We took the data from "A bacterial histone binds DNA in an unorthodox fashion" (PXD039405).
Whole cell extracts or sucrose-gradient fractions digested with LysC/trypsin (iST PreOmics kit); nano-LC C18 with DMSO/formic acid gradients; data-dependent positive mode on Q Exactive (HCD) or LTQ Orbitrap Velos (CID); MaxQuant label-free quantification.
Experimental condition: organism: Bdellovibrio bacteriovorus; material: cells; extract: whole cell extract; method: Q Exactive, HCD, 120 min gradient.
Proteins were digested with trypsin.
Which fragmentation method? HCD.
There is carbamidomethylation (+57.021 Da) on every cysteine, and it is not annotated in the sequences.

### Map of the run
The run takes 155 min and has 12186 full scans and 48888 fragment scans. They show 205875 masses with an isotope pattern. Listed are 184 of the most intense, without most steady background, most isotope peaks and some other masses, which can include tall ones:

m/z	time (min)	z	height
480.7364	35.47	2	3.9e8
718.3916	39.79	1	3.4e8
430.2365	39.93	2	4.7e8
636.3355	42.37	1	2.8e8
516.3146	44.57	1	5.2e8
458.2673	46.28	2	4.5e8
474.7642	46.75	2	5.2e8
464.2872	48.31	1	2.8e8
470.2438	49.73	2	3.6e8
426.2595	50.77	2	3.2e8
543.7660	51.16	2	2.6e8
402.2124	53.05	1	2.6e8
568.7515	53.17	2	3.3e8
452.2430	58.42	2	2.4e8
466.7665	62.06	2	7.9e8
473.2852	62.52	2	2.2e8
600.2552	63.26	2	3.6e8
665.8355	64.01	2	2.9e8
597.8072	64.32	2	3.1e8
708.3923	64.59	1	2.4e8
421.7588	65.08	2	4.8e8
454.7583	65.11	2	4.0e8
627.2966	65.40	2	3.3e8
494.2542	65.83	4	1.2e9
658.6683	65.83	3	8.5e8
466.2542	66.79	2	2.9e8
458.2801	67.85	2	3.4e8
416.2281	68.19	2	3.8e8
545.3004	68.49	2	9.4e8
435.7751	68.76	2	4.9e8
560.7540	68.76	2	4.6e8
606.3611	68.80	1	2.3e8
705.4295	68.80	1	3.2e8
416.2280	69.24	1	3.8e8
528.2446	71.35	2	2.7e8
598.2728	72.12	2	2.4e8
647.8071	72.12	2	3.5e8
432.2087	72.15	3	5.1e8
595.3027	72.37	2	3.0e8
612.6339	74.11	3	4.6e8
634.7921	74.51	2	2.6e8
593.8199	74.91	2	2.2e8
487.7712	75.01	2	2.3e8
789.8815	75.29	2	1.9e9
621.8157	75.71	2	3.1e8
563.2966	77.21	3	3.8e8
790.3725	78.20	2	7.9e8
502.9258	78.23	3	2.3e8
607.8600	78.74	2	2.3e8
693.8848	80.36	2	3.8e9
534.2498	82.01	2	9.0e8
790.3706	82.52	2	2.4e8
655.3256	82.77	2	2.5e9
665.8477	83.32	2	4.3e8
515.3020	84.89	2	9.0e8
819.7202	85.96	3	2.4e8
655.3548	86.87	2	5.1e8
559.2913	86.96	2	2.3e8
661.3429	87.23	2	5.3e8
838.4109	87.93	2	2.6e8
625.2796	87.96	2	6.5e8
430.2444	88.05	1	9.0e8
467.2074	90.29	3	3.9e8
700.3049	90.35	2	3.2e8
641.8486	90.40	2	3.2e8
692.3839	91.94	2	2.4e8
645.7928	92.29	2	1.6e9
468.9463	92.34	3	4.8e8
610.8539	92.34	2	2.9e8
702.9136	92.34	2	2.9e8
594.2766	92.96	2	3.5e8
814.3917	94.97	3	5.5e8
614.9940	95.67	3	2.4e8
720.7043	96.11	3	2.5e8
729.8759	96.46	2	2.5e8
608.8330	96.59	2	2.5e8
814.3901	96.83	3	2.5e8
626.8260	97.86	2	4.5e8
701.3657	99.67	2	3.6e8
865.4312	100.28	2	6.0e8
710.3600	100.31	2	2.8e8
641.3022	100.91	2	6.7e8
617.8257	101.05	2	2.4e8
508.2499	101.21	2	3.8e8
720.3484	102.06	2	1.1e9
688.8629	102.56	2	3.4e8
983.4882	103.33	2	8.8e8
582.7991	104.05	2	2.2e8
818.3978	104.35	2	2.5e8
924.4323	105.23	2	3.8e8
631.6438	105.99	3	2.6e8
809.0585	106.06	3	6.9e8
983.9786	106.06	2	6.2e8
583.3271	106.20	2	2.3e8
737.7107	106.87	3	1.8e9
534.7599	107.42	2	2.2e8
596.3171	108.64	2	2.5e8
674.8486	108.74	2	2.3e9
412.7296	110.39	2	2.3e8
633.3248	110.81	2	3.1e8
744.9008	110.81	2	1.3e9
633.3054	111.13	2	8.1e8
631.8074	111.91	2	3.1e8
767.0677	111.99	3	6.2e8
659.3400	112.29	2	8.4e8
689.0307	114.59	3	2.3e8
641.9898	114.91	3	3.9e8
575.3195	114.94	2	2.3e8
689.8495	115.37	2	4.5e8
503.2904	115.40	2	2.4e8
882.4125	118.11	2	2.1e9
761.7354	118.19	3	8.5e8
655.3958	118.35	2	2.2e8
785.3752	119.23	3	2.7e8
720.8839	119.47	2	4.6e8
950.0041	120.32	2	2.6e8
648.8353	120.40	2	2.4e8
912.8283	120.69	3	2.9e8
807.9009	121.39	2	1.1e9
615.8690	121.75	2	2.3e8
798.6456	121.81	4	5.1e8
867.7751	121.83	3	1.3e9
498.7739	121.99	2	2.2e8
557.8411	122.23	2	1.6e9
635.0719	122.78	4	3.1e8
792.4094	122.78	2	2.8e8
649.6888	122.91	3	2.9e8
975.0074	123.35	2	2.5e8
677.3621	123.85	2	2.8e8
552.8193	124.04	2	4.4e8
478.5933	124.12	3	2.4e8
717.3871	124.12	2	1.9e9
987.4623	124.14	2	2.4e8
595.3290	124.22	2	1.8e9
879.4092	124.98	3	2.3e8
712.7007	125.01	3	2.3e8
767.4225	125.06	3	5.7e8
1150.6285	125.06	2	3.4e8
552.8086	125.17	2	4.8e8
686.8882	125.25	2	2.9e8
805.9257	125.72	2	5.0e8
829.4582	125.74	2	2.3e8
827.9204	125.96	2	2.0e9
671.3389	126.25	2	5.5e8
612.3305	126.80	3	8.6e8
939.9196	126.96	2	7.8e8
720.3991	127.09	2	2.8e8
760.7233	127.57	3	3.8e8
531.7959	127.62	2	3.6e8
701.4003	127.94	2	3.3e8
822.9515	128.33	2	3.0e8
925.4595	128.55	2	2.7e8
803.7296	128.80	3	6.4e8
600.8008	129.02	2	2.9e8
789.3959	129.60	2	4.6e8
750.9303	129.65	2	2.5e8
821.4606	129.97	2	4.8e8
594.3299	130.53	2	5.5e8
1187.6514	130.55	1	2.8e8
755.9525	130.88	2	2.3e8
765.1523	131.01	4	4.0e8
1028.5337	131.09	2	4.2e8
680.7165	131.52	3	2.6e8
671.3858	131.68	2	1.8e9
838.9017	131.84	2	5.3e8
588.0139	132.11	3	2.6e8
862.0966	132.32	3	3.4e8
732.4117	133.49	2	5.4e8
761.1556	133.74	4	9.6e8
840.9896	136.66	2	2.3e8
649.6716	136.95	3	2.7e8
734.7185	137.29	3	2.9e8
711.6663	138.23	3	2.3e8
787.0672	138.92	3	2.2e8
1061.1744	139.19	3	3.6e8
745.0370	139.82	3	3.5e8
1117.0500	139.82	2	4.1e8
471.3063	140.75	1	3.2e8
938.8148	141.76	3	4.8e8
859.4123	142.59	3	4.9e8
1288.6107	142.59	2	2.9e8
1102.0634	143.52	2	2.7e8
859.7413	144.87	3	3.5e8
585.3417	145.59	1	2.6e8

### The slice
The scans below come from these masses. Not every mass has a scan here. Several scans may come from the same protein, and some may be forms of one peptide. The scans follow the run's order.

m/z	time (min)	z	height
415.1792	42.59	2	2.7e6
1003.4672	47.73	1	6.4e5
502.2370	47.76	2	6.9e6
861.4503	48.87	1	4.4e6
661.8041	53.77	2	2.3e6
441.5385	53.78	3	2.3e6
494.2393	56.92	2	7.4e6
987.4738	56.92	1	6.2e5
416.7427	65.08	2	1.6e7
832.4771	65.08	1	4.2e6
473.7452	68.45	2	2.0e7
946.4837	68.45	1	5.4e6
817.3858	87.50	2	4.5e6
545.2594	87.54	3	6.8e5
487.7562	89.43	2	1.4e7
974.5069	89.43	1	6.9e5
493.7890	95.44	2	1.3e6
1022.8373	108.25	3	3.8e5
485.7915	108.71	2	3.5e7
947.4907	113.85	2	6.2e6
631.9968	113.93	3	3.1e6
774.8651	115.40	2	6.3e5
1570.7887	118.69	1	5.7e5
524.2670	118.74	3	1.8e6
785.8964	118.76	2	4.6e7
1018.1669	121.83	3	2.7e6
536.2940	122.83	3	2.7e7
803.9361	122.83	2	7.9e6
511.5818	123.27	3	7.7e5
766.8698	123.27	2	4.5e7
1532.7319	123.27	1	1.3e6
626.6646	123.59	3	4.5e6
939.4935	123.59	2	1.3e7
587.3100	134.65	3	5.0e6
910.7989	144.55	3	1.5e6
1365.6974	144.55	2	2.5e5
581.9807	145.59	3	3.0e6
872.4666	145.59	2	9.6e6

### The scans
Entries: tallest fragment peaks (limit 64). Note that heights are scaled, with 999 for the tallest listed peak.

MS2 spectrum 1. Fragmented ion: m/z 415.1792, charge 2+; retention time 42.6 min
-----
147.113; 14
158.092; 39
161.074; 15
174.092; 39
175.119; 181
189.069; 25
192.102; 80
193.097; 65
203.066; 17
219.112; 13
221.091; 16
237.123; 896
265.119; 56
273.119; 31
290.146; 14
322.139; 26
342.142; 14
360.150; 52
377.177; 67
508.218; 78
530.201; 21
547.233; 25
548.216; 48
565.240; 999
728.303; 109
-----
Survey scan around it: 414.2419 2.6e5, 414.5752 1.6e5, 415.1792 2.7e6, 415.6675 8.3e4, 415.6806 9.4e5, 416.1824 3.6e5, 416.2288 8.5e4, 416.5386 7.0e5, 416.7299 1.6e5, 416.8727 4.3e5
Fragment annotation: 175.119: y1 +R; 290.146: y2 +D; 377.177: y3 +S; 508.218: y4 +M; 565.240: y5 +G; 728.303: y6 +Y; 265.119: b2 +TY; 322.139: b3 +G; 158.092: y1-NH3; 273.119: y2-NH3; 360.150: y3-NH3; 547.233: y5-H2O; 548.216: y5-NH3; 237.123: a2; 161.074: internal-GM-CO; 189.069: internal-GM; 193.097: internal-YG-CO; 203.066: internal-SD; 221.091: internal-YG
Rank 1: TYGMSDR
Chance of being right: 99%
Source protein: enoyl-CoA hydratase (Bd1836, Q6MM12)

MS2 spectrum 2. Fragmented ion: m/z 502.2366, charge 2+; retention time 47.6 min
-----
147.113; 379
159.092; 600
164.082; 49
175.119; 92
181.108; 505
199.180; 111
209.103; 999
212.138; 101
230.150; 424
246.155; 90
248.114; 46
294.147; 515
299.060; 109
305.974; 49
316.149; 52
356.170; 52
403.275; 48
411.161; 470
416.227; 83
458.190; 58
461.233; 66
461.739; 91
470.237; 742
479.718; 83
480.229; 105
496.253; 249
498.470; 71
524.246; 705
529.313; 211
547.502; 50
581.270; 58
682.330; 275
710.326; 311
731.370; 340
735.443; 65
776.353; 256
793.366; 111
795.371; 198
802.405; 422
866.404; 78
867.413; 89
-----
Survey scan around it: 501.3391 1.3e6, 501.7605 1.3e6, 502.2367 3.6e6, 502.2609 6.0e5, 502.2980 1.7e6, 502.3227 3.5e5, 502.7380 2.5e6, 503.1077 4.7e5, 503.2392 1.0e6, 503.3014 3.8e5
Fragment annotation: 147.113: y1 +K; 294.147: y2 +M(ox); 480.229: y3 +W; 795.371: y6 +SDL; 866.404: y7 +A; 209.103: b2 +HA; 411.161: b4 +SD; 524.246: b5 +L; 710.326: b6 +W; 230.150: y2-CH4SO; 416.227: y3-CH4SO; 529.313: y4-CH4SO; 731.370: y6-CH4SO; 802.405: y7-CH4SO; 793.366: b7-CH4SO; 181.108: a2; 496.253: a5; 682.330: a6; 470.237: prec-CH4SO 2+; 316.149: internal-SDL; 159.092: Imm-W
Rank 1: HASDLWM(ox)K
Chance of being right: 99%
Source protein: enoyl-CoA hydratase (Bd1836, Q6MM12)

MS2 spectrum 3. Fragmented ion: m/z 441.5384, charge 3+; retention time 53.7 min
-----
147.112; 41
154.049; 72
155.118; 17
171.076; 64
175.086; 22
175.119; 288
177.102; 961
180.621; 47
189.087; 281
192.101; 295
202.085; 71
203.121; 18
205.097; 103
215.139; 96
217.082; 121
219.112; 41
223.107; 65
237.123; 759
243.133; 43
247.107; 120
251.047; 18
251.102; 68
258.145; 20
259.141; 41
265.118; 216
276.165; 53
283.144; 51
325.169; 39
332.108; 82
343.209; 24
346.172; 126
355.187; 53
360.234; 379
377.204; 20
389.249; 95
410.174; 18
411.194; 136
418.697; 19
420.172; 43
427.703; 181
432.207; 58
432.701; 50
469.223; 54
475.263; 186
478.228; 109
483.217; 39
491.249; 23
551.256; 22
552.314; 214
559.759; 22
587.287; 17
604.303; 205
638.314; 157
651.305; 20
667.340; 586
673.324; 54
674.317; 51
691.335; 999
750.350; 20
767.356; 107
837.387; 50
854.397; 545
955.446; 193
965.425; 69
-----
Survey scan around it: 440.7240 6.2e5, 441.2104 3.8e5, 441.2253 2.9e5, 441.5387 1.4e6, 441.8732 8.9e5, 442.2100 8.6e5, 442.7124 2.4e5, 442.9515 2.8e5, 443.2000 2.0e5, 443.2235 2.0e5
Fragment annotation: 175.119: y1 +R; 360.234: y3 +GK; 180.621: y3 2+; 475.263: y4 +D; 604.303: y5 +E; 691.335: y6 +S; 346.172: y6 2+; 854.397: y7 +Y; 427.703: y7 2+; 955.446: y8 +T; 478.228: y8 2+; 559.759: y9 2+ +Y; 205.097: b2 +GF; 343.209: y3-NH3; 673.324: y6-H2O; 418.697: y7-H2O 2+; 469.223: y8-H2O 2+; 177.102: a2; 223.107: internal-YS-CO; 237.123: internal-YT-CO; 247.107: internal-YT-H2O; 251.102: internal-YS; 265.118: internal-YT
Rank 1: GFYTYSEDGKR
Chance of being right: 99%
Source protein: enoyl-CoA hydratase (Bd1836, Q6MM12)
Likely interfering peptide: SEDYLTR [z=2] - 217.082: b2; 276.165: y2; 332.108: b3; 389.249: y3; 552.314: y4; 667.340: y5

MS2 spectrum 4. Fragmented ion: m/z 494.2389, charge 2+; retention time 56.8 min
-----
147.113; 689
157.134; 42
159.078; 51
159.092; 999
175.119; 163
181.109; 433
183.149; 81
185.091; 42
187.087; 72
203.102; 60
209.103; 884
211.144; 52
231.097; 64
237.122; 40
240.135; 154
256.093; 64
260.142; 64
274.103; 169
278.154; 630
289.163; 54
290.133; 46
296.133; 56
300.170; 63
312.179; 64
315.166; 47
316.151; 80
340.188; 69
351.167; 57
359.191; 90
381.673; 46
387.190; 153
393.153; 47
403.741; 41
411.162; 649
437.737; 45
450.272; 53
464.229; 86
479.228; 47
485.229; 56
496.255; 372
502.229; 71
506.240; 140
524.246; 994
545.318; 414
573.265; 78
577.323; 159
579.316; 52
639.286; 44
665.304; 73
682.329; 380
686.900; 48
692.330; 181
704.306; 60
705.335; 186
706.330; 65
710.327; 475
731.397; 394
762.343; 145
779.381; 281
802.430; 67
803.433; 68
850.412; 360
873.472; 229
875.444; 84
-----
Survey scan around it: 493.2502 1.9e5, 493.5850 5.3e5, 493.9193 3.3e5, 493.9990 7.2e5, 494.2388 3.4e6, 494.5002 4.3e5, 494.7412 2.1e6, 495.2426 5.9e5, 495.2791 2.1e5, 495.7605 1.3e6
Against scan 2, the neutral mass is about 16.00 Da lighter. Recurring here: scan 2's b2, b4, b5, b6 and y1. Shifted by that mass: that scan's y2 to 278.154, y3 to 464.229, y6 to 779.381, y7 to 850.412.
Fragment annotation: 147.113: y1 +K; 278.154: y2 +M; 464.229: y3 +W; 577.323: y4 +L; 289.163: y4 2+; 779.381: y6 +SD; 850.412: y7 +A; 209.103: b2 +HA; 296.133: b3 +S; 411.162: b4 +D; 524.246: b5 +L; 710.327: b6 +W; 260.142: y2-H2O; 762.343: y6-NH3; 381.673: y6-NH3 2+; 393.153: b4-H2O; 506.240: b5-H2O; 181.109: a2; 496.255: a5; 682.329: a6; 485.229: prec-H2O 2+; 159.078: internal-AS; 256.093: internal-ASD-H2O; 274.103: internal-ASD; 300.170: internal-LW; 316.151: internal-SDL; 387.190: internal-ASDL; 502.229: internal-SDLW; 159.092: Imm-W
Rank 1: HASDLWMK
Chance of being right: 99%
Source protein: enoyl-CoA hydratase (Bd1836, Q6MM12)

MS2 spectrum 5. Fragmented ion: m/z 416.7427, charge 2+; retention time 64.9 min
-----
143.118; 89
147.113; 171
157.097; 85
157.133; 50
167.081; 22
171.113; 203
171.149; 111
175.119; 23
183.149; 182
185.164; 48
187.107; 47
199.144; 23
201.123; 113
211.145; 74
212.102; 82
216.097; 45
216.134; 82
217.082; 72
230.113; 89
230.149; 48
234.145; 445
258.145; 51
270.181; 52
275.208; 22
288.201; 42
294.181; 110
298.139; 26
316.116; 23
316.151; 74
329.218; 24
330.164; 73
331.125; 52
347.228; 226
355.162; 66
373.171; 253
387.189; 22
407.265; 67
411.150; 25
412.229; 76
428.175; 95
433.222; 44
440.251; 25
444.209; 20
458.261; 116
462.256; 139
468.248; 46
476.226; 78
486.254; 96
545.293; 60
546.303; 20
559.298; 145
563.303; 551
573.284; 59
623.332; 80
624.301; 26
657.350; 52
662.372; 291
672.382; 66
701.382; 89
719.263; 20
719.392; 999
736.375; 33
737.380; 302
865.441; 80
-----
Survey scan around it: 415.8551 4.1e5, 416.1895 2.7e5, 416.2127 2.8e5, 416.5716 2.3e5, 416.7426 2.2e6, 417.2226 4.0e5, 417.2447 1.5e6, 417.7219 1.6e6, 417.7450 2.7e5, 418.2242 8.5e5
Fragment annotation: 147.113: y1 +K; 234.145: y2 +S; 347.228: y3 +I; 462.256: y4 +D; 563.303: y5 +T; 662.372: y6 +V; 719.392: y7 +G; 171.113: b2 +LG; 270.181: b3 +V; 486.254: b5 +TD; 216.134: y2-H2O; 329.218: y3-H2O; 545.293: y5-H2O; 701.382: y7-H2O; 468.248: b5-H2O; 143.118: a2; 458.261: a5; 157.097: internal-GV; 201.123: internal-VT; 217.082: internal-TD; 258.145: internal-GVT; 298.139: internal-VTD-H2O; 316.151: internal-VTD; 330.164: internal-TDI; 373.171: internal-GVTD
Rank 1: LGVTDISK
Chance of being right: 99%
Source protein: enoyl-CoA hydratase (Bd1836, Q6MM12)

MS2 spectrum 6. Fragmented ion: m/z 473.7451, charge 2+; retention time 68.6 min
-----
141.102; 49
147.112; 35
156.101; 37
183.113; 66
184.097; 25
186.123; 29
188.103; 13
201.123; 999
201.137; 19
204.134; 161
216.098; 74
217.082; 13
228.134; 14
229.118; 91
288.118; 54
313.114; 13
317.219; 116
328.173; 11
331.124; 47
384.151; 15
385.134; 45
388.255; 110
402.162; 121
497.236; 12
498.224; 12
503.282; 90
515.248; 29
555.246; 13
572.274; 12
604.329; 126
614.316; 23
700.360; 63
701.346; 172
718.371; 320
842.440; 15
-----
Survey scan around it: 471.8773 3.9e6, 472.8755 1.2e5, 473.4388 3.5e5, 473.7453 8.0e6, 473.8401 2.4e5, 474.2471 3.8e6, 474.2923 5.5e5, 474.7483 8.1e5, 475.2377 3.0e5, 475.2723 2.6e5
Fragment annotation: 147.112: y1 +K; 204.134: y2 +G; 317.219: y3 +L; 388.255: y4 +A; 503.282: y5 +D; 604.329: y6 +T; 718.371: y7 +N; 229.118: b2 +DL; 186.123: y2-H2O; 700.360: y7-H2O; 701.346: y7-NH3; 201.123: a2; 188.103: internal-NT-CO; 216.098: internal-NT; 217.082: internal-TD; 228.134: internal-LN; 288.118: internal-TDA; 313.114: internal-NTD-H2O; 331.124: internal-NTD; 402.162: internal-NTDA
Rank 1: DLNTDALGK
Chance of being right: 99%
Source protein: enoyl-CoA hydratase (Bd1836, Q6MM12)

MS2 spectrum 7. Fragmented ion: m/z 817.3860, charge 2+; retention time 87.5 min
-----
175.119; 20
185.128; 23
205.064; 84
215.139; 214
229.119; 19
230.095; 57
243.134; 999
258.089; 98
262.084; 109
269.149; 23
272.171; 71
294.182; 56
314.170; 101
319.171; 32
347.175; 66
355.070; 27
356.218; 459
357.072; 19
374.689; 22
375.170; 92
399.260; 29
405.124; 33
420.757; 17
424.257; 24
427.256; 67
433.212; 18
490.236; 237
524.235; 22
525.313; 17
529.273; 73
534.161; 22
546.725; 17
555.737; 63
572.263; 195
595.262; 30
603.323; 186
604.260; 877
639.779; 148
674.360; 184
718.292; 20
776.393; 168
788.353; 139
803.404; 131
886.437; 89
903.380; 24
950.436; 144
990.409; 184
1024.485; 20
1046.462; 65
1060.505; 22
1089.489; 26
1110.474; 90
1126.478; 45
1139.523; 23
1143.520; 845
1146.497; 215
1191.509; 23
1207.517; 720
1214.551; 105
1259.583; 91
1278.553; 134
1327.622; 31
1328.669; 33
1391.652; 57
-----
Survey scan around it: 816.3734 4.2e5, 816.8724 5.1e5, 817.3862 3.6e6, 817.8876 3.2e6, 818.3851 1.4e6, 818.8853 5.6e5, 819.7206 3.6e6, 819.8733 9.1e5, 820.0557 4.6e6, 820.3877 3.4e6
Fragment annotation: 175.119: y1 +R; 319.171: y3 +SG; 433.212: y4 +N; 490.236: y5 +G; 603.323: y6 +L; 674.360: y7 +A; 803.404: y8 +E; 950.436: y9 +M(ox); 1110.474: y10 +C; 555.737: y10 2+; 1207.517: y11 +P; 604.260: y11 2+; 1278.553: y12 +A; 639.779: y12 2+; 1391.652: y13 +L; 243.134: b2 +IE; 356.218: b3 +L; 427.256: b4 +A; 886.437: y9-CH4SO; 1046.462: y10-CH4SO; 546.725: y10-H2O 2+; 1143.520: y11-CH4SO; 572.263: y11-CH4SO 2+; 595.262: y11-H2O 2+; 1214.551: y12-CH4SO; 215.139: a2; 399.260: a4; 185.128: internal-LA; 230.095: internal-PC-CO; 258.089: internal-PC; 314.170: internal-ELA; 405.124: internal-PCM(ox); 718.292: internal-PCM(ox)EAL
Rank 1: IELAPCM(ox)EALGNSGR
Chance of being right: 99%
Source protein: enoyl-CoA hydratase (Bd1836, Q6MM12)

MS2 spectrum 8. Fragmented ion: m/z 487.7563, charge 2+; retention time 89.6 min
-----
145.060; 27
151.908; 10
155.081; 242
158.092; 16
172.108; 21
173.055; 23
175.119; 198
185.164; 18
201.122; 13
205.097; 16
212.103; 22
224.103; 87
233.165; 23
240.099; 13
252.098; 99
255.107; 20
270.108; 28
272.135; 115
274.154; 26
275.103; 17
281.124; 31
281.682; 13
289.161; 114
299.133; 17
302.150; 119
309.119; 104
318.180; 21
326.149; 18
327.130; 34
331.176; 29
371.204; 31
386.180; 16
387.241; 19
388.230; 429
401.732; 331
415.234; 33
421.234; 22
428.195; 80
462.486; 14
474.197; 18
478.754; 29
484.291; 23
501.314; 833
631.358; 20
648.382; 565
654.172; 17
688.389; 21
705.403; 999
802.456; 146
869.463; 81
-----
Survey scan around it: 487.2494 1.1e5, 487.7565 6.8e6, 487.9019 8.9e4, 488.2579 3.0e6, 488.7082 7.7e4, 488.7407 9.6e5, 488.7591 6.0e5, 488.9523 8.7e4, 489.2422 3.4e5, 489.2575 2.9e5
Fragment annotation: 175.119: y1 +R; 289.161: y2 +N; 388.230: y3 +V; 501.314: y4 +L; 648.382: y5 +F; 705.403: y6 +G; 802.456: y7 +P; 401.732: y7 2+; 173.055: b2 +DG; 270.108: b3 +P; 327.130: b4 +G; 474.197: b5 +F; 158.092: y1-NH3; 272.135: y2-NH3; 371.204: y3-NH3; 484.291: y4-NH3; 631.358: y5-NH3; 252.098: b3-H2O; 309.119: b4-H2O; 145.060: a2; 299.133: a4; 478.754: prec-H2O 2+; 155.081: internal-GP; 205.097: internal-GF; 212.103: internal-GPG; 302.150: internal-PGF; 318.180: internal-GFL; 415.234: internal-PGFL
Rank 1: DGPGFLVNR
Chance of being right: 99%
Source protein: enoyl-CoA hydratase (Bd1836, Q6MM12)

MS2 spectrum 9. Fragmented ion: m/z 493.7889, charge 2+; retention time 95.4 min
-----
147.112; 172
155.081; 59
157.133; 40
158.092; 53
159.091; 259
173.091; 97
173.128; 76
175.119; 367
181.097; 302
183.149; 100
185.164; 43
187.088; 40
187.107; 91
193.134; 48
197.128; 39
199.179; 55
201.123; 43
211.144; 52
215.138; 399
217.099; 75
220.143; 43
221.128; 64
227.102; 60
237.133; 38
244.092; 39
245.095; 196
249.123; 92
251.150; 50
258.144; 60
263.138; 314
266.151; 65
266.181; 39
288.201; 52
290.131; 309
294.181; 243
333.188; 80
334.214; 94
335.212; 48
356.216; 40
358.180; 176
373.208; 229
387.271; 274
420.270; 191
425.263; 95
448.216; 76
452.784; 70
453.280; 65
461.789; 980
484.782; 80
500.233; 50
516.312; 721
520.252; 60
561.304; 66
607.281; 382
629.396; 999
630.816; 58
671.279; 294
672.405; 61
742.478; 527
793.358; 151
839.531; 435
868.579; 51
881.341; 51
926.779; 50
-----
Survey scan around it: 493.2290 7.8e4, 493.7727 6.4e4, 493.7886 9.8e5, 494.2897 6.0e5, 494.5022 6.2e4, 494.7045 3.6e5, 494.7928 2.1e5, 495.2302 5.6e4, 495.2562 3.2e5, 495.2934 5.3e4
Fragment annotation: 175.119: y1 +R; 288.201: y2 +I; 387.271: y3 +V; 516.312: y4 +E; 629.396: y5 +I; 742.478: y6 +L; 839.531: y7 +P; 420.270: y7 2+; 245.095: b2 +M(ox)P; 358.180: b3 +L; 158.092: y1-NH3; 181.097: b2-CH4SO; 294.181: b3-CH4SO; 217.099: a2; 461.789: prec-CH4SO 2+; 484.782: prec-H2O 2+; 356.216: internal-LIE
Rank 1: M(ox)PLIEVIR
Chance of being right: 99%
Source protein: enoyl-CoA hydratase (Bd1836, Q6MM12)

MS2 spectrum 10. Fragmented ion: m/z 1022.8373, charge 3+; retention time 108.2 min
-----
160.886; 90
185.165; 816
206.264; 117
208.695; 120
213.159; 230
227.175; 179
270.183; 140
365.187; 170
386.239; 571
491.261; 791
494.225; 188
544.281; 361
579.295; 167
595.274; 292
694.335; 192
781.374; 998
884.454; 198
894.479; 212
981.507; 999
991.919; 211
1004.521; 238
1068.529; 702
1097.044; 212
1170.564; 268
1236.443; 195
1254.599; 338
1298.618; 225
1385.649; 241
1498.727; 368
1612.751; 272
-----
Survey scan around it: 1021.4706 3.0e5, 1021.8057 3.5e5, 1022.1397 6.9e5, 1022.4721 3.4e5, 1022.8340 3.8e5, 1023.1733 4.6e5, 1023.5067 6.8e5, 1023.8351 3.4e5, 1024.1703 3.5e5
Fragment annotation: 365.187: y3 +MSK; 494.225: y4 +E; 595.274: y5 +T; 694.335: y6 +V; 781.374: y7 +S; 981.507: y9 +SL; 1068.529: y10 +S; 213.159: b2 +VI; 270.183: b3 +G; 1385.649: b13; 1498.727: b14 +I; 185.165: a2; 227.175: internal-II
Rank 1: VIGECAGQMRPDAIIATNTSSLSVTEMSK
Chance of being right: 85%

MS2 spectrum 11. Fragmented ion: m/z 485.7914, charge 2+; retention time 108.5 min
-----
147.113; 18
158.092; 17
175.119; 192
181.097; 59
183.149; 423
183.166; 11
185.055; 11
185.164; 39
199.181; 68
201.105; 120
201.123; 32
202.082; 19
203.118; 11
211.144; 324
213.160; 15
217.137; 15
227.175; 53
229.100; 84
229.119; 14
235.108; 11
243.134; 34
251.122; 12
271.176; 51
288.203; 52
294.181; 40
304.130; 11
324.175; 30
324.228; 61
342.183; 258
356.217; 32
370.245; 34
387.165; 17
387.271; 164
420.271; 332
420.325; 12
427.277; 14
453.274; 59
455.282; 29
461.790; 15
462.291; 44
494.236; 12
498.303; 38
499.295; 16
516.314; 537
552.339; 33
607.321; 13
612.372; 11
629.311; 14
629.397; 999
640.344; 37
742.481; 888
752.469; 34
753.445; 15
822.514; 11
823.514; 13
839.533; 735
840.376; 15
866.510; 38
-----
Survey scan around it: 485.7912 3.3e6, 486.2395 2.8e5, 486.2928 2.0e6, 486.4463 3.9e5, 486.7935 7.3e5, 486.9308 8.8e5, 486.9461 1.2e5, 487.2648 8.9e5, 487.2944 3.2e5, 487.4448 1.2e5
Relative to scan 9, this peptide measures about 16.00 Da lighter. The peaks in common include scan 9's y1, y2, y3, y4, y5, y6, y7 and y7 2+. Shifted by that mass: that scan's b2 to 229.100, b3 to 342.183.
Fragment annotation: 175.119: y1 +R; 288.203: y2 +I; 387.271: y3 +V; 516.314: y4 +E; 629.397: y5 +I; 742.481: y6 +L; 839.533: y7 +P; 420.271: y7 2+; 229.100: b2 +MP; 342.183: b3 +L; 158.092: y1-NH3; 271.176: y2-NH3; 370.245: y3-NH3; 498.303: y4-H2O; 612.372: y5-NH3; 822.514: y7-NH3; 324.175: b3-H2O; 201.105: a2; 183.149: internal-PL-CO; 185.164: internal-VI-CO; 199.181: internal-LI-CO; 201.123: internal-EV-CO; 211.144: internal-PL; 213.160: internal-VI; 227.175: internal-LI; 229.119: internal-EV; 243.134: internal-IE; 324.228: internal-PLI; 356.217: internal-LIE; 453.274: internal-PLIE; 552.339: internal-PLIEV
Rank 1: MPLIEVIR
Chance of being right: 99%
Source protein: enoyl-CoA hydratase (Bd1836, Q6MM12)

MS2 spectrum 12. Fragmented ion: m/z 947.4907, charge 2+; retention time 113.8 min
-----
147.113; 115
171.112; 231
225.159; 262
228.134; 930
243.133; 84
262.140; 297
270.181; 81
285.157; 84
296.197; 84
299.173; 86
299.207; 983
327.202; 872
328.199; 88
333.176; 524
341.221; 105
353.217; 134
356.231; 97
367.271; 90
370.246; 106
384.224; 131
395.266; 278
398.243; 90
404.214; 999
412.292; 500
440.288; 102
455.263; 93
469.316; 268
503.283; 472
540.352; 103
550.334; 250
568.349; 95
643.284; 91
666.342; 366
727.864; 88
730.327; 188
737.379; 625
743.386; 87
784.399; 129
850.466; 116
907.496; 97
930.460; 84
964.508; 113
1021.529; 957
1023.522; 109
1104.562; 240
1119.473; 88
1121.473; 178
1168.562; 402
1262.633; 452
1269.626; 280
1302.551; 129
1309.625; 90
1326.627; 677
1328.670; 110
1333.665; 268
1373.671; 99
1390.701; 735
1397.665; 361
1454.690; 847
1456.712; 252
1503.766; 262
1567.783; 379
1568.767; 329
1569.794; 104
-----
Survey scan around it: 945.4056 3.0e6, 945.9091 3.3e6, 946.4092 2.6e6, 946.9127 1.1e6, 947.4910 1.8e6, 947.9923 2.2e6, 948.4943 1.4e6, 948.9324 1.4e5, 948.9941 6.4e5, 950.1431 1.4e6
Fragment annotation: 147.113: y1 +K; 262.140: y2 +D; 333.176: y3 +A; 404.214: y4 +A; 503.283: y5 +V; 666.342: y6 +Y; 737.379: y7 +A; 850.466: y8 +I; 907.496: y9 +G; 964.508: y10 +G; 1021.529: y11 +G; 1168.562: y12 +M(ox); 1269.626: y13 +T; 1326.627: y14 +G; 1397.665: y15 +A; 1454.690: y16 +G; 727.864: y16 2+; 1567.783: y17 +L; 784.399: y17 2+; 171.112: b2 +GL; 228.134: b3 +G; 327.202: b4 +V; 440.288: b5 +L; 568.349: b7 +GA; 930.460: b11; 1104.562: y12-CH4SO; 1262.633: y14-CH4SO; 1309.625: y14-NH3; 1333.665: y15-CH4SO; 1390.701: y16-CH4SO; 550.334: b7-H2O; 1373.671: b16-H2O; 299.207: a4; 412.292: a5; 540.352: a7; 270.181: internal-LGV; 285.157: internal-GGGI; 299.173: internal-LGAG; 341.221: internal-VLGA
Rank 1: GLGVLGAGTM(ox)GGGIAYVAADK
Chance of being right: 99%
Source protein: enoyl-CoA hydratase (Bd1836, Q6MM12)

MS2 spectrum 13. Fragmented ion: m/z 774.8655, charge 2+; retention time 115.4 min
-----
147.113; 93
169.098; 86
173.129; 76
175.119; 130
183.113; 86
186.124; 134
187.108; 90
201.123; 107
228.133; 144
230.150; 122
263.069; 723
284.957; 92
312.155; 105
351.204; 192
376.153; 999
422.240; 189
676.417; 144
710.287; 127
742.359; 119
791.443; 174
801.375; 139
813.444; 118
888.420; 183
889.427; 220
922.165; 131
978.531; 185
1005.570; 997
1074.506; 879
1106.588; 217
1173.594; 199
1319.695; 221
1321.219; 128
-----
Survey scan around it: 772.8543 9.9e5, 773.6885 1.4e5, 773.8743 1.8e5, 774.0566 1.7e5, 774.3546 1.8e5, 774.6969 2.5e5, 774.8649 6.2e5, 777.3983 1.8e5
Fragment annotation: 147.113: y1 +K; 351.204: y3 +GF; 422.240: y4 +A; 801.375: y7 +TDY; 888.420: y8 +S; 1074.506: y10 +SV; 1173.594: y11 +V; 263.069: b2 +M(ox)D; 376.153: b3 +L; 312.155: b3-CH4SO; 169.098: internal-VS-H2O; 187.108: internal-VS
Rank 1: M(ox)DLVSVSTDYAGFK
Chance of being right: 99%
Source protein: enoyl-CoA hydratase (Bd1836, Q6MM12)

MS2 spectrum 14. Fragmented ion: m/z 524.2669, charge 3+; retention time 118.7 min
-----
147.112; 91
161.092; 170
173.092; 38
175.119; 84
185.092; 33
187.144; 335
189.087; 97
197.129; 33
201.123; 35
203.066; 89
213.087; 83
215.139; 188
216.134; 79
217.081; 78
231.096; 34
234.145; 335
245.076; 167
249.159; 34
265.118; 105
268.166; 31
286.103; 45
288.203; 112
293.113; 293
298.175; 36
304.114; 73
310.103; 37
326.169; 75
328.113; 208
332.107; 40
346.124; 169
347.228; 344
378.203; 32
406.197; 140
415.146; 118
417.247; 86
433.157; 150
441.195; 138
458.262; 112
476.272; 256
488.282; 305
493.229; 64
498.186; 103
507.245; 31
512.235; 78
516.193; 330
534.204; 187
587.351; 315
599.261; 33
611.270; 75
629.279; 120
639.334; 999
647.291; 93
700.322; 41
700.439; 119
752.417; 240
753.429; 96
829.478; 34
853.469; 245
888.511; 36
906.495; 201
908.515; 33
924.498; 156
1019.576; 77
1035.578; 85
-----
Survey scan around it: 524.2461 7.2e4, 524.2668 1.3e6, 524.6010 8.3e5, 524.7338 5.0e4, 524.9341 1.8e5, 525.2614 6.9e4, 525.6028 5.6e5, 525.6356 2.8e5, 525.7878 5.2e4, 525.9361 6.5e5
Fragment annotation: 147.112: y1 +K; 234.145: y2 +S; 347.228: y3 +L; 476.272: y4 +E; 639.334: y5 +Y; 752.417: y6 +I; 853.469: y7 +T; 924.498: y8 +A; 189.087: b2 +TS; 304.114: b3 +D; 433.157: b4 +E; 534.204: b5 +T; 647.291: b6 +I; 216.134: y2-H2O; 458.262: y4-H2O; 906.495: y8-H2O; 1019.576: y9-H2O; 286.103: b3-H2O; 415.146: b4-H2O; 516.193: b5-H2O; 629.279: b6-H2O; 161.092: a2; 173.092: internal-AT; 187.144: internal-TI-CO; 197.129: internal-TI-H2O; 201.123: internal-LS; 203.066: internal-SD; 213.087: internal-ET-H2O; 215.139: internal-TI; 217.081: internal-DE-CO; 231.096: internal-ET; 245.076: internal-DE; 265.118: internal-YE-CO; 293.113: internal-YE; 328.113: internal-DET-H2O; 332.107: internal-SDE; 346.124: internal-DET; 378.203: internal-TIY; 406.197: internal-IYE; 493.229: internal-YELS; 507.245: internal-TIYE
Rank 1: TSDETIATIYELSK
Chance of being right: 99%
Source protein: enoyl-CoA hydratase (Bd1836, Q6MM12)

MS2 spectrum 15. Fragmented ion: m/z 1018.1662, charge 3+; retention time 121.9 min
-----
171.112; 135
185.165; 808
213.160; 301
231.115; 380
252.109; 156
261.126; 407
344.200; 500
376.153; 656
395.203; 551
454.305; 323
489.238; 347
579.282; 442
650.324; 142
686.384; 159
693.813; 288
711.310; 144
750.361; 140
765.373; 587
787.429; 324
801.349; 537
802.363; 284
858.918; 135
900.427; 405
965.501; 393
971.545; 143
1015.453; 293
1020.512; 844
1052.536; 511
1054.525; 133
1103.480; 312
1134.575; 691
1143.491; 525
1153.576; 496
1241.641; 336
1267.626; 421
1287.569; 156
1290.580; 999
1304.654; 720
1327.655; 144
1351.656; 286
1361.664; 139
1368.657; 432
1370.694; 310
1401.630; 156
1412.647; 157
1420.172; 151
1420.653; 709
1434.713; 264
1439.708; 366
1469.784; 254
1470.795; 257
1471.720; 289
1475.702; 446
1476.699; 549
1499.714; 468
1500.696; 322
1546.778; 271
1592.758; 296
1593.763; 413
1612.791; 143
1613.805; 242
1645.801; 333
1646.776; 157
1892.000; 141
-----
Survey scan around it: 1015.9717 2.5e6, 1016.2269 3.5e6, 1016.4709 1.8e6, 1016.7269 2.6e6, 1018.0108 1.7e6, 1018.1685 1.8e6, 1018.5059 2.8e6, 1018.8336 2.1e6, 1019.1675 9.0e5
Fragment annotation: 579.282: y5; 765.373: y7 +SV; 965.501: y9 +SL; 1052.536: y10 +S; 1153.576: y11 +T; 1267.626: y12 +N; 1368.657: y13 +T; 1439.708: y14 +A; 1420.172: y27 2+; 1476.699: y28 2+ +I; 213.160: b2 +VI; 1103.480: b10; 693.813: b13 2+ +PDA; 1499.714: b14 +I; 750.361: b14 2+; 1612.791: b15 +I; 1351.656: y13-NH3; 185.165: a2; 1613.805: b15 iso1
Rank 1: VIGECAGQ(deam)MRPDAIIATNTSSLSVTEMAK picked at isotope +1
Chance of being right: 90%
Source protein: enoyl-CoA hydratase (Bd1836, Q6MM12)

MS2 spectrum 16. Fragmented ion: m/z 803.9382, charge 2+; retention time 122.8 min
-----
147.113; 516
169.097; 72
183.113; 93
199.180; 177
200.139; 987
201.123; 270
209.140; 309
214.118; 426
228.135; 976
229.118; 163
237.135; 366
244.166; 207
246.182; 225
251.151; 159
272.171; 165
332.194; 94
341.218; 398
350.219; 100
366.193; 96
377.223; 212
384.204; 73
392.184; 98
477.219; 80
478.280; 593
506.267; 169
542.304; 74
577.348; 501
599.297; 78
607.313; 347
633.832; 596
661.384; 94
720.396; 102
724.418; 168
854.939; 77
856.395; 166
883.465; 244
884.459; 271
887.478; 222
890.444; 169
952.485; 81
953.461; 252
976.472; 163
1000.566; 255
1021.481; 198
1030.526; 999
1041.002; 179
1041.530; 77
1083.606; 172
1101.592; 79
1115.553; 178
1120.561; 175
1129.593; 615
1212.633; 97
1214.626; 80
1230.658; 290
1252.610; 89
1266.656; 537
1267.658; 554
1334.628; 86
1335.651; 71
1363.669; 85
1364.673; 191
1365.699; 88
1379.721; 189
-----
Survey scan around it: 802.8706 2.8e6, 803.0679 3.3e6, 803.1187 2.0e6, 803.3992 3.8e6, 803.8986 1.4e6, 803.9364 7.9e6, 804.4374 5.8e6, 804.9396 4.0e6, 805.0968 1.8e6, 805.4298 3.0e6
Fragment annotation: 147.113: y1 +K; 246.182: y2 +V; 377.223: y3 +M; 506.267: y4 +E; 607.313: y5 +T; 720.396: y6 +L; 883.465: y7 +Y; 1030.526: y8 +F; 1129.593: y9 +V; 1266.656: y10 +H; 633.832: y10 2+; 1379.721: y11 +I; 228.135: b2 +NL; 341.218: b3 +I; 478.280: b4 +H; 577.348: b5 +V; 724.418: b6 +F; 887.478: b7 +Y; 1000.566: b8 +L; 1101.592: b9 +T; 1230.658: b10 +E; 1083.606: b9-H2O; 542.304: b9-H2O 2+; 1212.633: b10-H2O; 200.139: a2; 209.140: internal-HV-CO; 237.135: internal-HV; 251.151: internal-IH; 350.219: internal-IHV; 384.204: internal-HVF; 1267.658: y10 iso1
Rank 1: NLIHVFYLTEMVK
Chance of being right: 99%
Source protein: enoyl-CoA hydratase (Bd1836, Q6MM12)

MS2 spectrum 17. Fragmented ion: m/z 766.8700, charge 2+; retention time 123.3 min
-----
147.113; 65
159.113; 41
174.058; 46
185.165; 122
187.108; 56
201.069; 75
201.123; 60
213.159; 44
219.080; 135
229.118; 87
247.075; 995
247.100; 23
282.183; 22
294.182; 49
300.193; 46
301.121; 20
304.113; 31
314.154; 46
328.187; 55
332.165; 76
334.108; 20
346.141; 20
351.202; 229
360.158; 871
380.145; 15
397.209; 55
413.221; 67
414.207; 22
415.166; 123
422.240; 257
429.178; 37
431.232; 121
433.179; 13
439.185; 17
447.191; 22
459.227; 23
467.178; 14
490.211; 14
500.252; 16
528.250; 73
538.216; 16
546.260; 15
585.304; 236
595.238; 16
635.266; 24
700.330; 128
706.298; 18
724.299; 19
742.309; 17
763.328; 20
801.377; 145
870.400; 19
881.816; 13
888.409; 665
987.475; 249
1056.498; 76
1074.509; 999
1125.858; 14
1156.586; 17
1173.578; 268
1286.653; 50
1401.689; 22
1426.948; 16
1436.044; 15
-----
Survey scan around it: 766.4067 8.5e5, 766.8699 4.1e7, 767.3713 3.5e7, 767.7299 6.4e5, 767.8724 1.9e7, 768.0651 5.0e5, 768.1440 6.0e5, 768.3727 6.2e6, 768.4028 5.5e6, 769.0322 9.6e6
Against scan 13, the neutral mass is about 15.99 Da lighter. Recurring here: scan 13's y1, y3, y4, y7, y8, y10 and y11. Moved by the same mass: that scan's b2 to 247.075, b3 to 360.158.
Fragment annotation: 147.113: y1 +K; 294.182: y2 +F; 351.202: y3 +G; 422.240: y4 +A; 585.304: y5 +Y; 700.330: y6 +D; 801.377: y7 +T; 888.409: y8 +S; 987.475: y9 +V; 1074.509: y10 +S; 1173.578: y11 +V; 1286.653: y12 +L; 1401.689: y13 +D; 247.075: b2 +MD; 360.158: b3 +L; 459.227: b4 +V; 546.260: b5 +S; 870.400: y8-H2O; 1056.498: y10-H2O; 528.250: b5-H2O; 219.080: a2; 332.165: a3; 431.232: a4; 159.113: internal-VS-CO; 185.165: internal-LV-CO; 187.108: internal-VS; 201.123: internal-DL-CO; 213.159: internal-LV; 229.118: internal-DL; 282.183: internal-LVS-H2O; 300.193: internal-LVS; 304.113: internal-STD; 328.187: internal-DLV; 380.145: internal-TDY; 467.178: internal-STDY
Rank 1: MDLVSVSTDYAGFK
Chance of being right: 99%
Source protein: enoyl-CoA hydratase (Bd1836, Q6MM12)

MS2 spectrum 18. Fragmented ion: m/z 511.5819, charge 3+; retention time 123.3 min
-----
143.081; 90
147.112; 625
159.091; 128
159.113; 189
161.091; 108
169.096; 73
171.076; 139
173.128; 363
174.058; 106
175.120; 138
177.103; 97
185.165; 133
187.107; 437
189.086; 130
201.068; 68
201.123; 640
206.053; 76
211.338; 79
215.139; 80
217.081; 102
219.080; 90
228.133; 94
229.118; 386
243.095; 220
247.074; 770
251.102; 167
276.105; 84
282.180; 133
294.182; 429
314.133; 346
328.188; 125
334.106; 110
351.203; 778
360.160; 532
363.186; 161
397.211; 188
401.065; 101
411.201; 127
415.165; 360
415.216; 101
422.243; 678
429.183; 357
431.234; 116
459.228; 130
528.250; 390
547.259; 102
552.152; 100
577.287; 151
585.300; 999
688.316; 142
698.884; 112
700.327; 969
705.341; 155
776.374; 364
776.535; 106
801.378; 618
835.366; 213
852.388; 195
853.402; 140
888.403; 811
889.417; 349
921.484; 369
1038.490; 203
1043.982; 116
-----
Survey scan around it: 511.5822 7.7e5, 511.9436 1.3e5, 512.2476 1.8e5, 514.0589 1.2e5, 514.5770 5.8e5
Same neutral mass as scan 17, in a different charge state and at about the same time. Recurring here: scan 17's y1, y2, y3, y4, y5, y6, y7 and y8.
Fragment annotation: 147.112: y1 +K; 294.182: y2 +F; 351.203: y3 +G; 422.243: y4 +A; 585.300: y5 +Y; 700.327: y6 +D; 801.378: y7 +T; 888.403: y8 +S; 247.074: b2 +MD; 360.160: b3 +L; 459.228: b4 +V; 528.250: b5-H2O; 219.080: a2; 431.234: a4; 159.113: internal-VS-CO; 161.091: internal-ST-CO; 169.096: internal-VS-H2O; 171.076: internal-ST-H2O; 187.107: internal-VS; 189.086: internal-ST; 201.123: internal-DL-CO; 217.081: internal-TD; 229.118: internal-DL; 328.188: internal-DLV; 415.216: internal-DLVS
Rank 1: MDLVSVSTDYAGFK
Chance of being right: 99%
Source protein: enoyl-CoA hydratase (Bd1836, Q6MM12)

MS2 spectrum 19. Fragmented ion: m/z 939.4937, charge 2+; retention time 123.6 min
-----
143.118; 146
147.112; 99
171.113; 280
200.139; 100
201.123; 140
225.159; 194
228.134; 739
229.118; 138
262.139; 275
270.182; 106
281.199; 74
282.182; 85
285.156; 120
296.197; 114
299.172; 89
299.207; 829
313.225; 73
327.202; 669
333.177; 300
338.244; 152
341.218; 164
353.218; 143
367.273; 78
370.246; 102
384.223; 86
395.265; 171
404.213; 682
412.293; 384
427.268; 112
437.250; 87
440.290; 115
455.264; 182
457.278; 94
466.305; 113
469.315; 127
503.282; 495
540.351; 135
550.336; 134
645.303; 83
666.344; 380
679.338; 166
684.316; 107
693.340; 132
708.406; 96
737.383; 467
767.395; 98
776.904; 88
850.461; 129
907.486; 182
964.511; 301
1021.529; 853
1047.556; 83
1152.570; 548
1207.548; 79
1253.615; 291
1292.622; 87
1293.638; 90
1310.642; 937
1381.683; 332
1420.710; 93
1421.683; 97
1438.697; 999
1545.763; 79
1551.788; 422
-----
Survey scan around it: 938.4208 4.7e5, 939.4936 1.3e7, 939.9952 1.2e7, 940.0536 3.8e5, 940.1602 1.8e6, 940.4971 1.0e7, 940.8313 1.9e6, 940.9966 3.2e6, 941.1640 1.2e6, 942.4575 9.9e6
Relative to scan 12, this peptide measures about 15.99 Da lighter. Recurring here: scan 12's y4, y5, y6, y7, y8, y9, y10 and y11. Shifted by that mass: that scan's y12 to 1152.570, y13 to 1253.615, y14 to 1310.642, y15 to 1381.683, y16 to 1438.697.
Fragment annotation: 147.112: y1 +K; 262.139: y2 +D; 333.177: y3 +A; 404.213: y4 +A; 503.282: y5 +V; 666.344: y6 +Y; 737.383: y7 +A; 850.461: y8 +I; 907.486: y9 +G; 964.511: y10 +G; 1021.529: y11 +G; 1152.570: y12 +M; 1253.615: y13 +T; 1310.642: y14 +G; 1381.683: y15 +A; 1438.697: y16 +G; 1551.788: y17 +L; 171.113: b2 +GL; 228.134: b3 +G; 327.202: b4 +V; 440.290: b5 +L; 1292.622: y14-H2O; 1421.683: y16-NH3; 767.395: y17-H2O 2+; 550.336: b7-H2O; 708.406: b9-H2O; 143.118: a2; 200.139: a3; 299.207: a4; 412.293: a5; 270.182: internal-LGV; 285.156: internal-GGGI; 299.172: internal-LGAG; 341.218: internal-VLGA
Rank 1: GLGVLGAGTMGGGIAYVAADK
Chance of being right: 99%
Source protein: enoyl-CoA hydratase (Bd1836, Q6MM12)

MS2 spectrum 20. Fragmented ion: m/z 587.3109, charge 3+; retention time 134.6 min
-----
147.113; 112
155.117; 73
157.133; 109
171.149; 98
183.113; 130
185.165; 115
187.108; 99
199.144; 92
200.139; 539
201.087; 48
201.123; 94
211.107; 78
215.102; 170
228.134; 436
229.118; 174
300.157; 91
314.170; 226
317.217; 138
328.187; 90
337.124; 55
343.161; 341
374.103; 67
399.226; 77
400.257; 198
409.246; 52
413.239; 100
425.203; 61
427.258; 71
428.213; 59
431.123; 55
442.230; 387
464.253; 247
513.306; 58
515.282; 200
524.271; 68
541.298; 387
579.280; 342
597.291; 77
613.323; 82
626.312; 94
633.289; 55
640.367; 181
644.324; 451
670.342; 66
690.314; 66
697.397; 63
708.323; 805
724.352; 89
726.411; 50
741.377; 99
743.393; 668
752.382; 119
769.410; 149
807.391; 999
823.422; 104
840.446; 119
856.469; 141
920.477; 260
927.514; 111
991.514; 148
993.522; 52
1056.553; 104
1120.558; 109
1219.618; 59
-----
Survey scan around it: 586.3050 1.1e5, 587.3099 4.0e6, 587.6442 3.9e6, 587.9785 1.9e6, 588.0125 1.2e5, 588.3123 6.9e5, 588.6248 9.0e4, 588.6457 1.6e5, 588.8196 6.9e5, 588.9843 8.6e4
Fragment annotation: 147.113: y1 +K; 317.217: y3 +GI; 464.253: y4 +M(ox); 579.280: y5 +D; 708.323: y6 +E; 807.391: y7 +V; 920.477: y8 +I; 991.514: y9 +A; 1120.558: y10 +E; 1219.618: y11 +V; 228.134: b2 +NL; 343.161: b3 +D; 442.230: b4 +V; 541.298: b5 +V; 640.367: b6 +V; 769.410: b7 +E; 840.446: b8 +A; 400.257: y4-CH4SO; 515.282: y5-CH4SO; 644.324: y6-CH4SO; 690.314: y6-H2O; 743.393: y7-CH4SO; 927.514: y9-CH4SO; 1056.553: y10-CH4SO; 211.107: b2-NH3; 425.203: b4-NH3; 524.271: b5-NH3; 752.382: b7-NH3; 823.422: b8-NH3; 200.139: a2; 513.306: a5; 171.149: internal-VV-CO; 187.108: internal-DV-CO; 199.144: internal-VV; 201.087: internal-EA; 201.123: internal-LD-CO; 215.102: internal-DV; 229.118: internal-LD; 300.157: internal-VEA; 314.170: internal-DVV; 328.187: internal-LDV; 399.226: internal-VVEA; 413.239: internal-DVVV; 427.258: internal-LDVV
Rank 1: NLDVVVEAIVEDM(ox)GIK
Chance of being right: 99%
Source protein: enoyl-CoA hydratase (Bd1836, Q6MM12)

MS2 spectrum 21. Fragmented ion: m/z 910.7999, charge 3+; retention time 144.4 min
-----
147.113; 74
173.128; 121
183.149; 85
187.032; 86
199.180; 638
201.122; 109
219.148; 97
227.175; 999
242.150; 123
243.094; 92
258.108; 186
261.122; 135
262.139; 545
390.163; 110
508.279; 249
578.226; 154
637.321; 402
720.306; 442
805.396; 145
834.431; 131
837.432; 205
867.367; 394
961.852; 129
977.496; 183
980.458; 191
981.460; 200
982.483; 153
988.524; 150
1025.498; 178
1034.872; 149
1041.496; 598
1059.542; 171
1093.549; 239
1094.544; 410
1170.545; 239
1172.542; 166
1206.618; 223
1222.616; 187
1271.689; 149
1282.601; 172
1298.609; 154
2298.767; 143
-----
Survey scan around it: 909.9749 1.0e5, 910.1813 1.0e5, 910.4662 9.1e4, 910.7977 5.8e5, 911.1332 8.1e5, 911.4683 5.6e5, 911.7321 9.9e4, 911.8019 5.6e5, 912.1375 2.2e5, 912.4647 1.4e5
Fragment annotation: 147.113: y1 +K; 262.139: y2 +D; 508.279: y4 +FV; 637.321: y5 +E; 837.432: y7 +SI; 1041.496: y9 +GM(ox); 1170.545: y10 +E; 1298.609: y11 +Q; 227.175: b2 +LL; 988.524: b9; 1059.542: b10 +A; 1206.618: b11 +F; 977.496: y9-CH4SO; 199.180: a2; 173.128: internal-SI-CO; 201.122: internal-SI; 242.150: internal-LQ; 258.108: internal-QE; 261.122: internal-PY; 578.226: internal-PYMGE
Rank 1: LLLPYMGEAAFLLQEGM(ox)SIEFVDK
Chance of being right: 99%
Source protein: enoyl-CoA hydratase (Bd1836, Q6MM12)

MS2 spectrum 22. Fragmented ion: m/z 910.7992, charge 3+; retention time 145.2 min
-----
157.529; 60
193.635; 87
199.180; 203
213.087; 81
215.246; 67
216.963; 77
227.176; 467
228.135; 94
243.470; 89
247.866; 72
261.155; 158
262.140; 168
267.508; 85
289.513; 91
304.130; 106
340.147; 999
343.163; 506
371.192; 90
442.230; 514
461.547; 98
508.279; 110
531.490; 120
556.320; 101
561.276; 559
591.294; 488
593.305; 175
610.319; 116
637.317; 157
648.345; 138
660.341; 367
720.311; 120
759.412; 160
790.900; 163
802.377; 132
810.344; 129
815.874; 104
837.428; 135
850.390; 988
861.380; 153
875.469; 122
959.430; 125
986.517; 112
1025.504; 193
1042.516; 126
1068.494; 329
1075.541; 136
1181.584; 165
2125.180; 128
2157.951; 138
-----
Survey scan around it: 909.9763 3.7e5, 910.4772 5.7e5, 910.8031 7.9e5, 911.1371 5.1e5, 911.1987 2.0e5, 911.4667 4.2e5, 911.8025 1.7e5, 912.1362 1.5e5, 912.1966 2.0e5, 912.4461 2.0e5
Same precursor as scan 21. A modification may sit on another residue here, which would move the fragments between the two sites. Recurring here: that scan's b2, y2, y4, y5 and y7.
Fragment annotation: 262.140: y2 +DK; 508.279: y4 +FV; 637.317: y5 +E; 837.428: y7 +SI; 1025.504: y9 +GM; 227.176: b2 +LL; 1075.541: b10; 986.517: b9-H2O; 199.180: a2
Rank 1: LLLPYM(ox)GEAAFLLQEGMSIEFVDK
Chance of being right: 90%
Source protein: enoyl-CoA hydratase (Bd1836, Q6MM12)

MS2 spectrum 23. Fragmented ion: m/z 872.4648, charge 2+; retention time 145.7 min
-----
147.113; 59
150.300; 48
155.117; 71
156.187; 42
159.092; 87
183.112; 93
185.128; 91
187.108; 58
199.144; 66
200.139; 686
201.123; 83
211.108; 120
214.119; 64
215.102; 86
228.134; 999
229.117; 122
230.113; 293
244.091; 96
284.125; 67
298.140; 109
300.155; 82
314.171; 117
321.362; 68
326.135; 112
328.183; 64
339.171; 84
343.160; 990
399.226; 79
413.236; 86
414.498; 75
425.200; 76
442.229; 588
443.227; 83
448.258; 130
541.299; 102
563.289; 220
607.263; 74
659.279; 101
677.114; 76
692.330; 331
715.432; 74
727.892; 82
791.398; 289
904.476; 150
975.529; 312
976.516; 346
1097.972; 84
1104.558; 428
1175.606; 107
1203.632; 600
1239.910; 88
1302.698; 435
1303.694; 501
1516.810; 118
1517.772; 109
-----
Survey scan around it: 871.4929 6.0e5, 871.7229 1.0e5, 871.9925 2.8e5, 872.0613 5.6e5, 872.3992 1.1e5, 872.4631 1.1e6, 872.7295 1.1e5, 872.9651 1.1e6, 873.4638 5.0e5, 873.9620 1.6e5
Relative to scan 20, the neutral mass is about 16.00 Da lighter. Recurring here: that scan's b2, b3, b4, b5 and y1. Shifted by that mass: that scan's y4 to 448.258, y5 to 563.289, y6 to 692.330, y7 to 791.398, y8 to 904.476.
Fragment annotation: 147.113: y1 +K; 448.258: y4 +MGI; 563.289: y5 +D; 692.330: y6 +E; 791.398: y7 +V; 904.476: y8 +I; 975.529: y9 +A; 1104.558: y10 +E; 1203.632: y11 +V; 1302.698: y12 +V; 1516.810: y14 +DV; 228.134: b2 +NL; 343.160: b3 +D; 442.229: b4 +V; 541.299: b5 +V; 211.108: b2-NH3; 326.135: b3-NH3; 425.200: b4-NH3; 200.139: a2; 185.128: internal-AI; 187.108: internal-DV-CO; 199.144: internal-VV; 201.123: internal-LD-CO; 215.102: internal-DV; 229.117: internal-LD; 300.155: internal-VEA; 314.171: internal-DVV; 399.226: internal-VVEA; 1303.694: y12 iso1
Rank 1: NLDVVVEAIVEDMGIK
Chance of being right: 99%
Source protein: enoyl-CoA hydratase (Bd1836, Q6MM12)

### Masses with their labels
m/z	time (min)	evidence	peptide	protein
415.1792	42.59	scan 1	TYGMSDR	enoyl-CoA hydratase (Q6MM12)
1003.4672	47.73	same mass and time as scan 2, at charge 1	HASDLWM(ox)K	enoyl-CoA hydratase (Q6MM12)
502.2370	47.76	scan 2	HASDLWM(ox)K	enoyl-CoA hydratase (Q6MM12)
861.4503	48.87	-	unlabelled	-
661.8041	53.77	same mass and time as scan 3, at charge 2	GFYTYSEDGKR	enoyl-CoA hydratase (Q6MM12)
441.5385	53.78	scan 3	GFYTYSEDGKR	enoyl-CoA hydratase (Q6MM12)
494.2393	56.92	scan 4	HASDLWMK	enoyl-CoA hydratase (Q6MM12)
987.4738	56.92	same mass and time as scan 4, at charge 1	HASDLWMK	enoyl-CoA hydratase (Q6MM12)
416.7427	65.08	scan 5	LGVTDISK	enoyl-CoA hydratase (Q6MM12)
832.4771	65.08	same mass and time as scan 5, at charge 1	LGVTDISK	enoyl-CoA hydratase (Q6MM12)
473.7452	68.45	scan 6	DLNTDALGK	enoyl-CoA hydratase (Q6MM12)
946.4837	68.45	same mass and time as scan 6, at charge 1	DLNTDALGK	enoyl-CoA hydratase (Q6MM12)
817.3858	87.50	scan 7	IELAPCM(ox)EALGNSGR	enoyl-CoA hydratase (Q6MM12)
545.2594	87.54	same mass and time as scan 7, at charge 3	IELAPCM(ox)EALGNSGR	enoyl-CoA hydratase (Q6MM12)
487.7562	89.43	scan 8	DGPGFLVNR	enoyl-CoA hydratase (Q6MM12)
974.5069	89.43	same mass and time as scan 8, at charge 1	DGPGFLVNR	enoyl-CoA hydratase (Q6MM12)
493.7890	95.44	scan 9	M(ox)PLIEVIR	enoyl-CoA hydratase (Q6MM12)
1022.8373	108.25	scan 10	VIGECAGQMRPDAIIATNTSSLSVTEMSK	-
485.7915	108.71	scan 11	MPLIEVIR	enoyl-CoA hydratase (Q6MM12)
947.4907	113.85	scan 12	GLGVLGAGTM(ox)GGGIAYVAADK	enoyl-CoA hydratase (Q6MM12)
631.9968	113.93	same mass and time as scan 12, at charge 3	GLGVLGAGTM(ox)GGGIAYVAADK	enoyl-CoA hydratase (Q6MM12)
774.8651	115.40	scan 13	M(ox)DLVSVSTDYAGFK	enoyl-CoA hydratase (Q6MM12)
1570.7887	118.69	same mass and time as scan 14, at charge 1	TSDETIATIYELSK	enoyl-CoA hydratase (Q6MM12)
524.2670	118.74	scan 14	TSDETIATIYELSK	enoyl-CoA hydratase (Q6MM12)
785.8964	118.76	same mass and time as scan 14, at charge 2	TSDETIATIYELSK	enoyl-CoA hydratase (Q6MM12)
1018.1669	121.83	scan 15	VIGECAGQ(deam)MRPDAIIATNTSSLSVTEMAK picked at isotope +1	enoyl-CoA hydratase (Q6MM12)
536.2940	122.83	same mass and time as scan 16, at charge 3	NLIHVFYLTEMVK	enoyl-CoA hydratase (Q6MM12)
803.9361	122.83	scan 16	NLIHVFYLTEMVK	enoyl-CoA hydratase (Q6MM12)
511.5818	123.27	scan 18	MDLVSVSTDYAGFK	enoyl-CoA hydratase (Q6MM12)
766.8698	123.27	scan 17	MDLVSVSTDYAGFK	enoyl-CoA hydratase (Q6MM12)
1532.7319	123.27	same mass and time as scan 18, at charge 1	MDLVSVSTDYAGFK	enoyl-CoA hydratase (Q6MM12)
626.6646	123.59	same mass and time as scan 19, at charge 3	GLGVLGAGTMGGGIAYVAADK	enoyl-CoA hydratase (Q6MM12)
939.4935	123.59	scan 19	GLGVLGAGTMGGGIAYVAADK	enoyl-CoA hydratase (Q6MM12)
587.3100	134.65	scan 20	NLDVVVEAIVEDM(ox)GIK	enoyl-CoA hydratase (Q6MM12)
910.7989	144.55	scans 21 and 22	LLLPYMGEAAFLLQEGM(ox)SIEFVDK	enoyl-CoA hydratase (Q6MM12)
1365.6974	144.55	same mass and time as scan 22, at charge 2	LLLPYM(ox)GEAAFLLQEGMSIEFVDK	enoyl-CoA hydratase (Q6MM12)
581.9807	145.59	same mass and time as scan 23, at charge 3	NLDVVVEAIVEDMGIK	enoyl-CoA hydratase (Q6MM12)
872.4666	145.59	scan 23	NLDVVVEAIVEDMGIK	enoyl-CoA hydratase (Q6MM12)

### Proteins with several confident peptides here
- Scans 1, 2, 3, 4, 5, 6, 7, 8, 9, 11, 12, 13, 14, 15, 16, 17, 18, 19, 20, 21, 22 and 23: 15 peptides of enoyl-CoA hydratase (Bd1836, Q6MM12). These scans cover residues 263-269, 283-303, 320-340, 348-356, 360-367, 383-412, 415-443, 463-470, 474-487, 498-530, 569-583 and 591-601 of its 717 residues.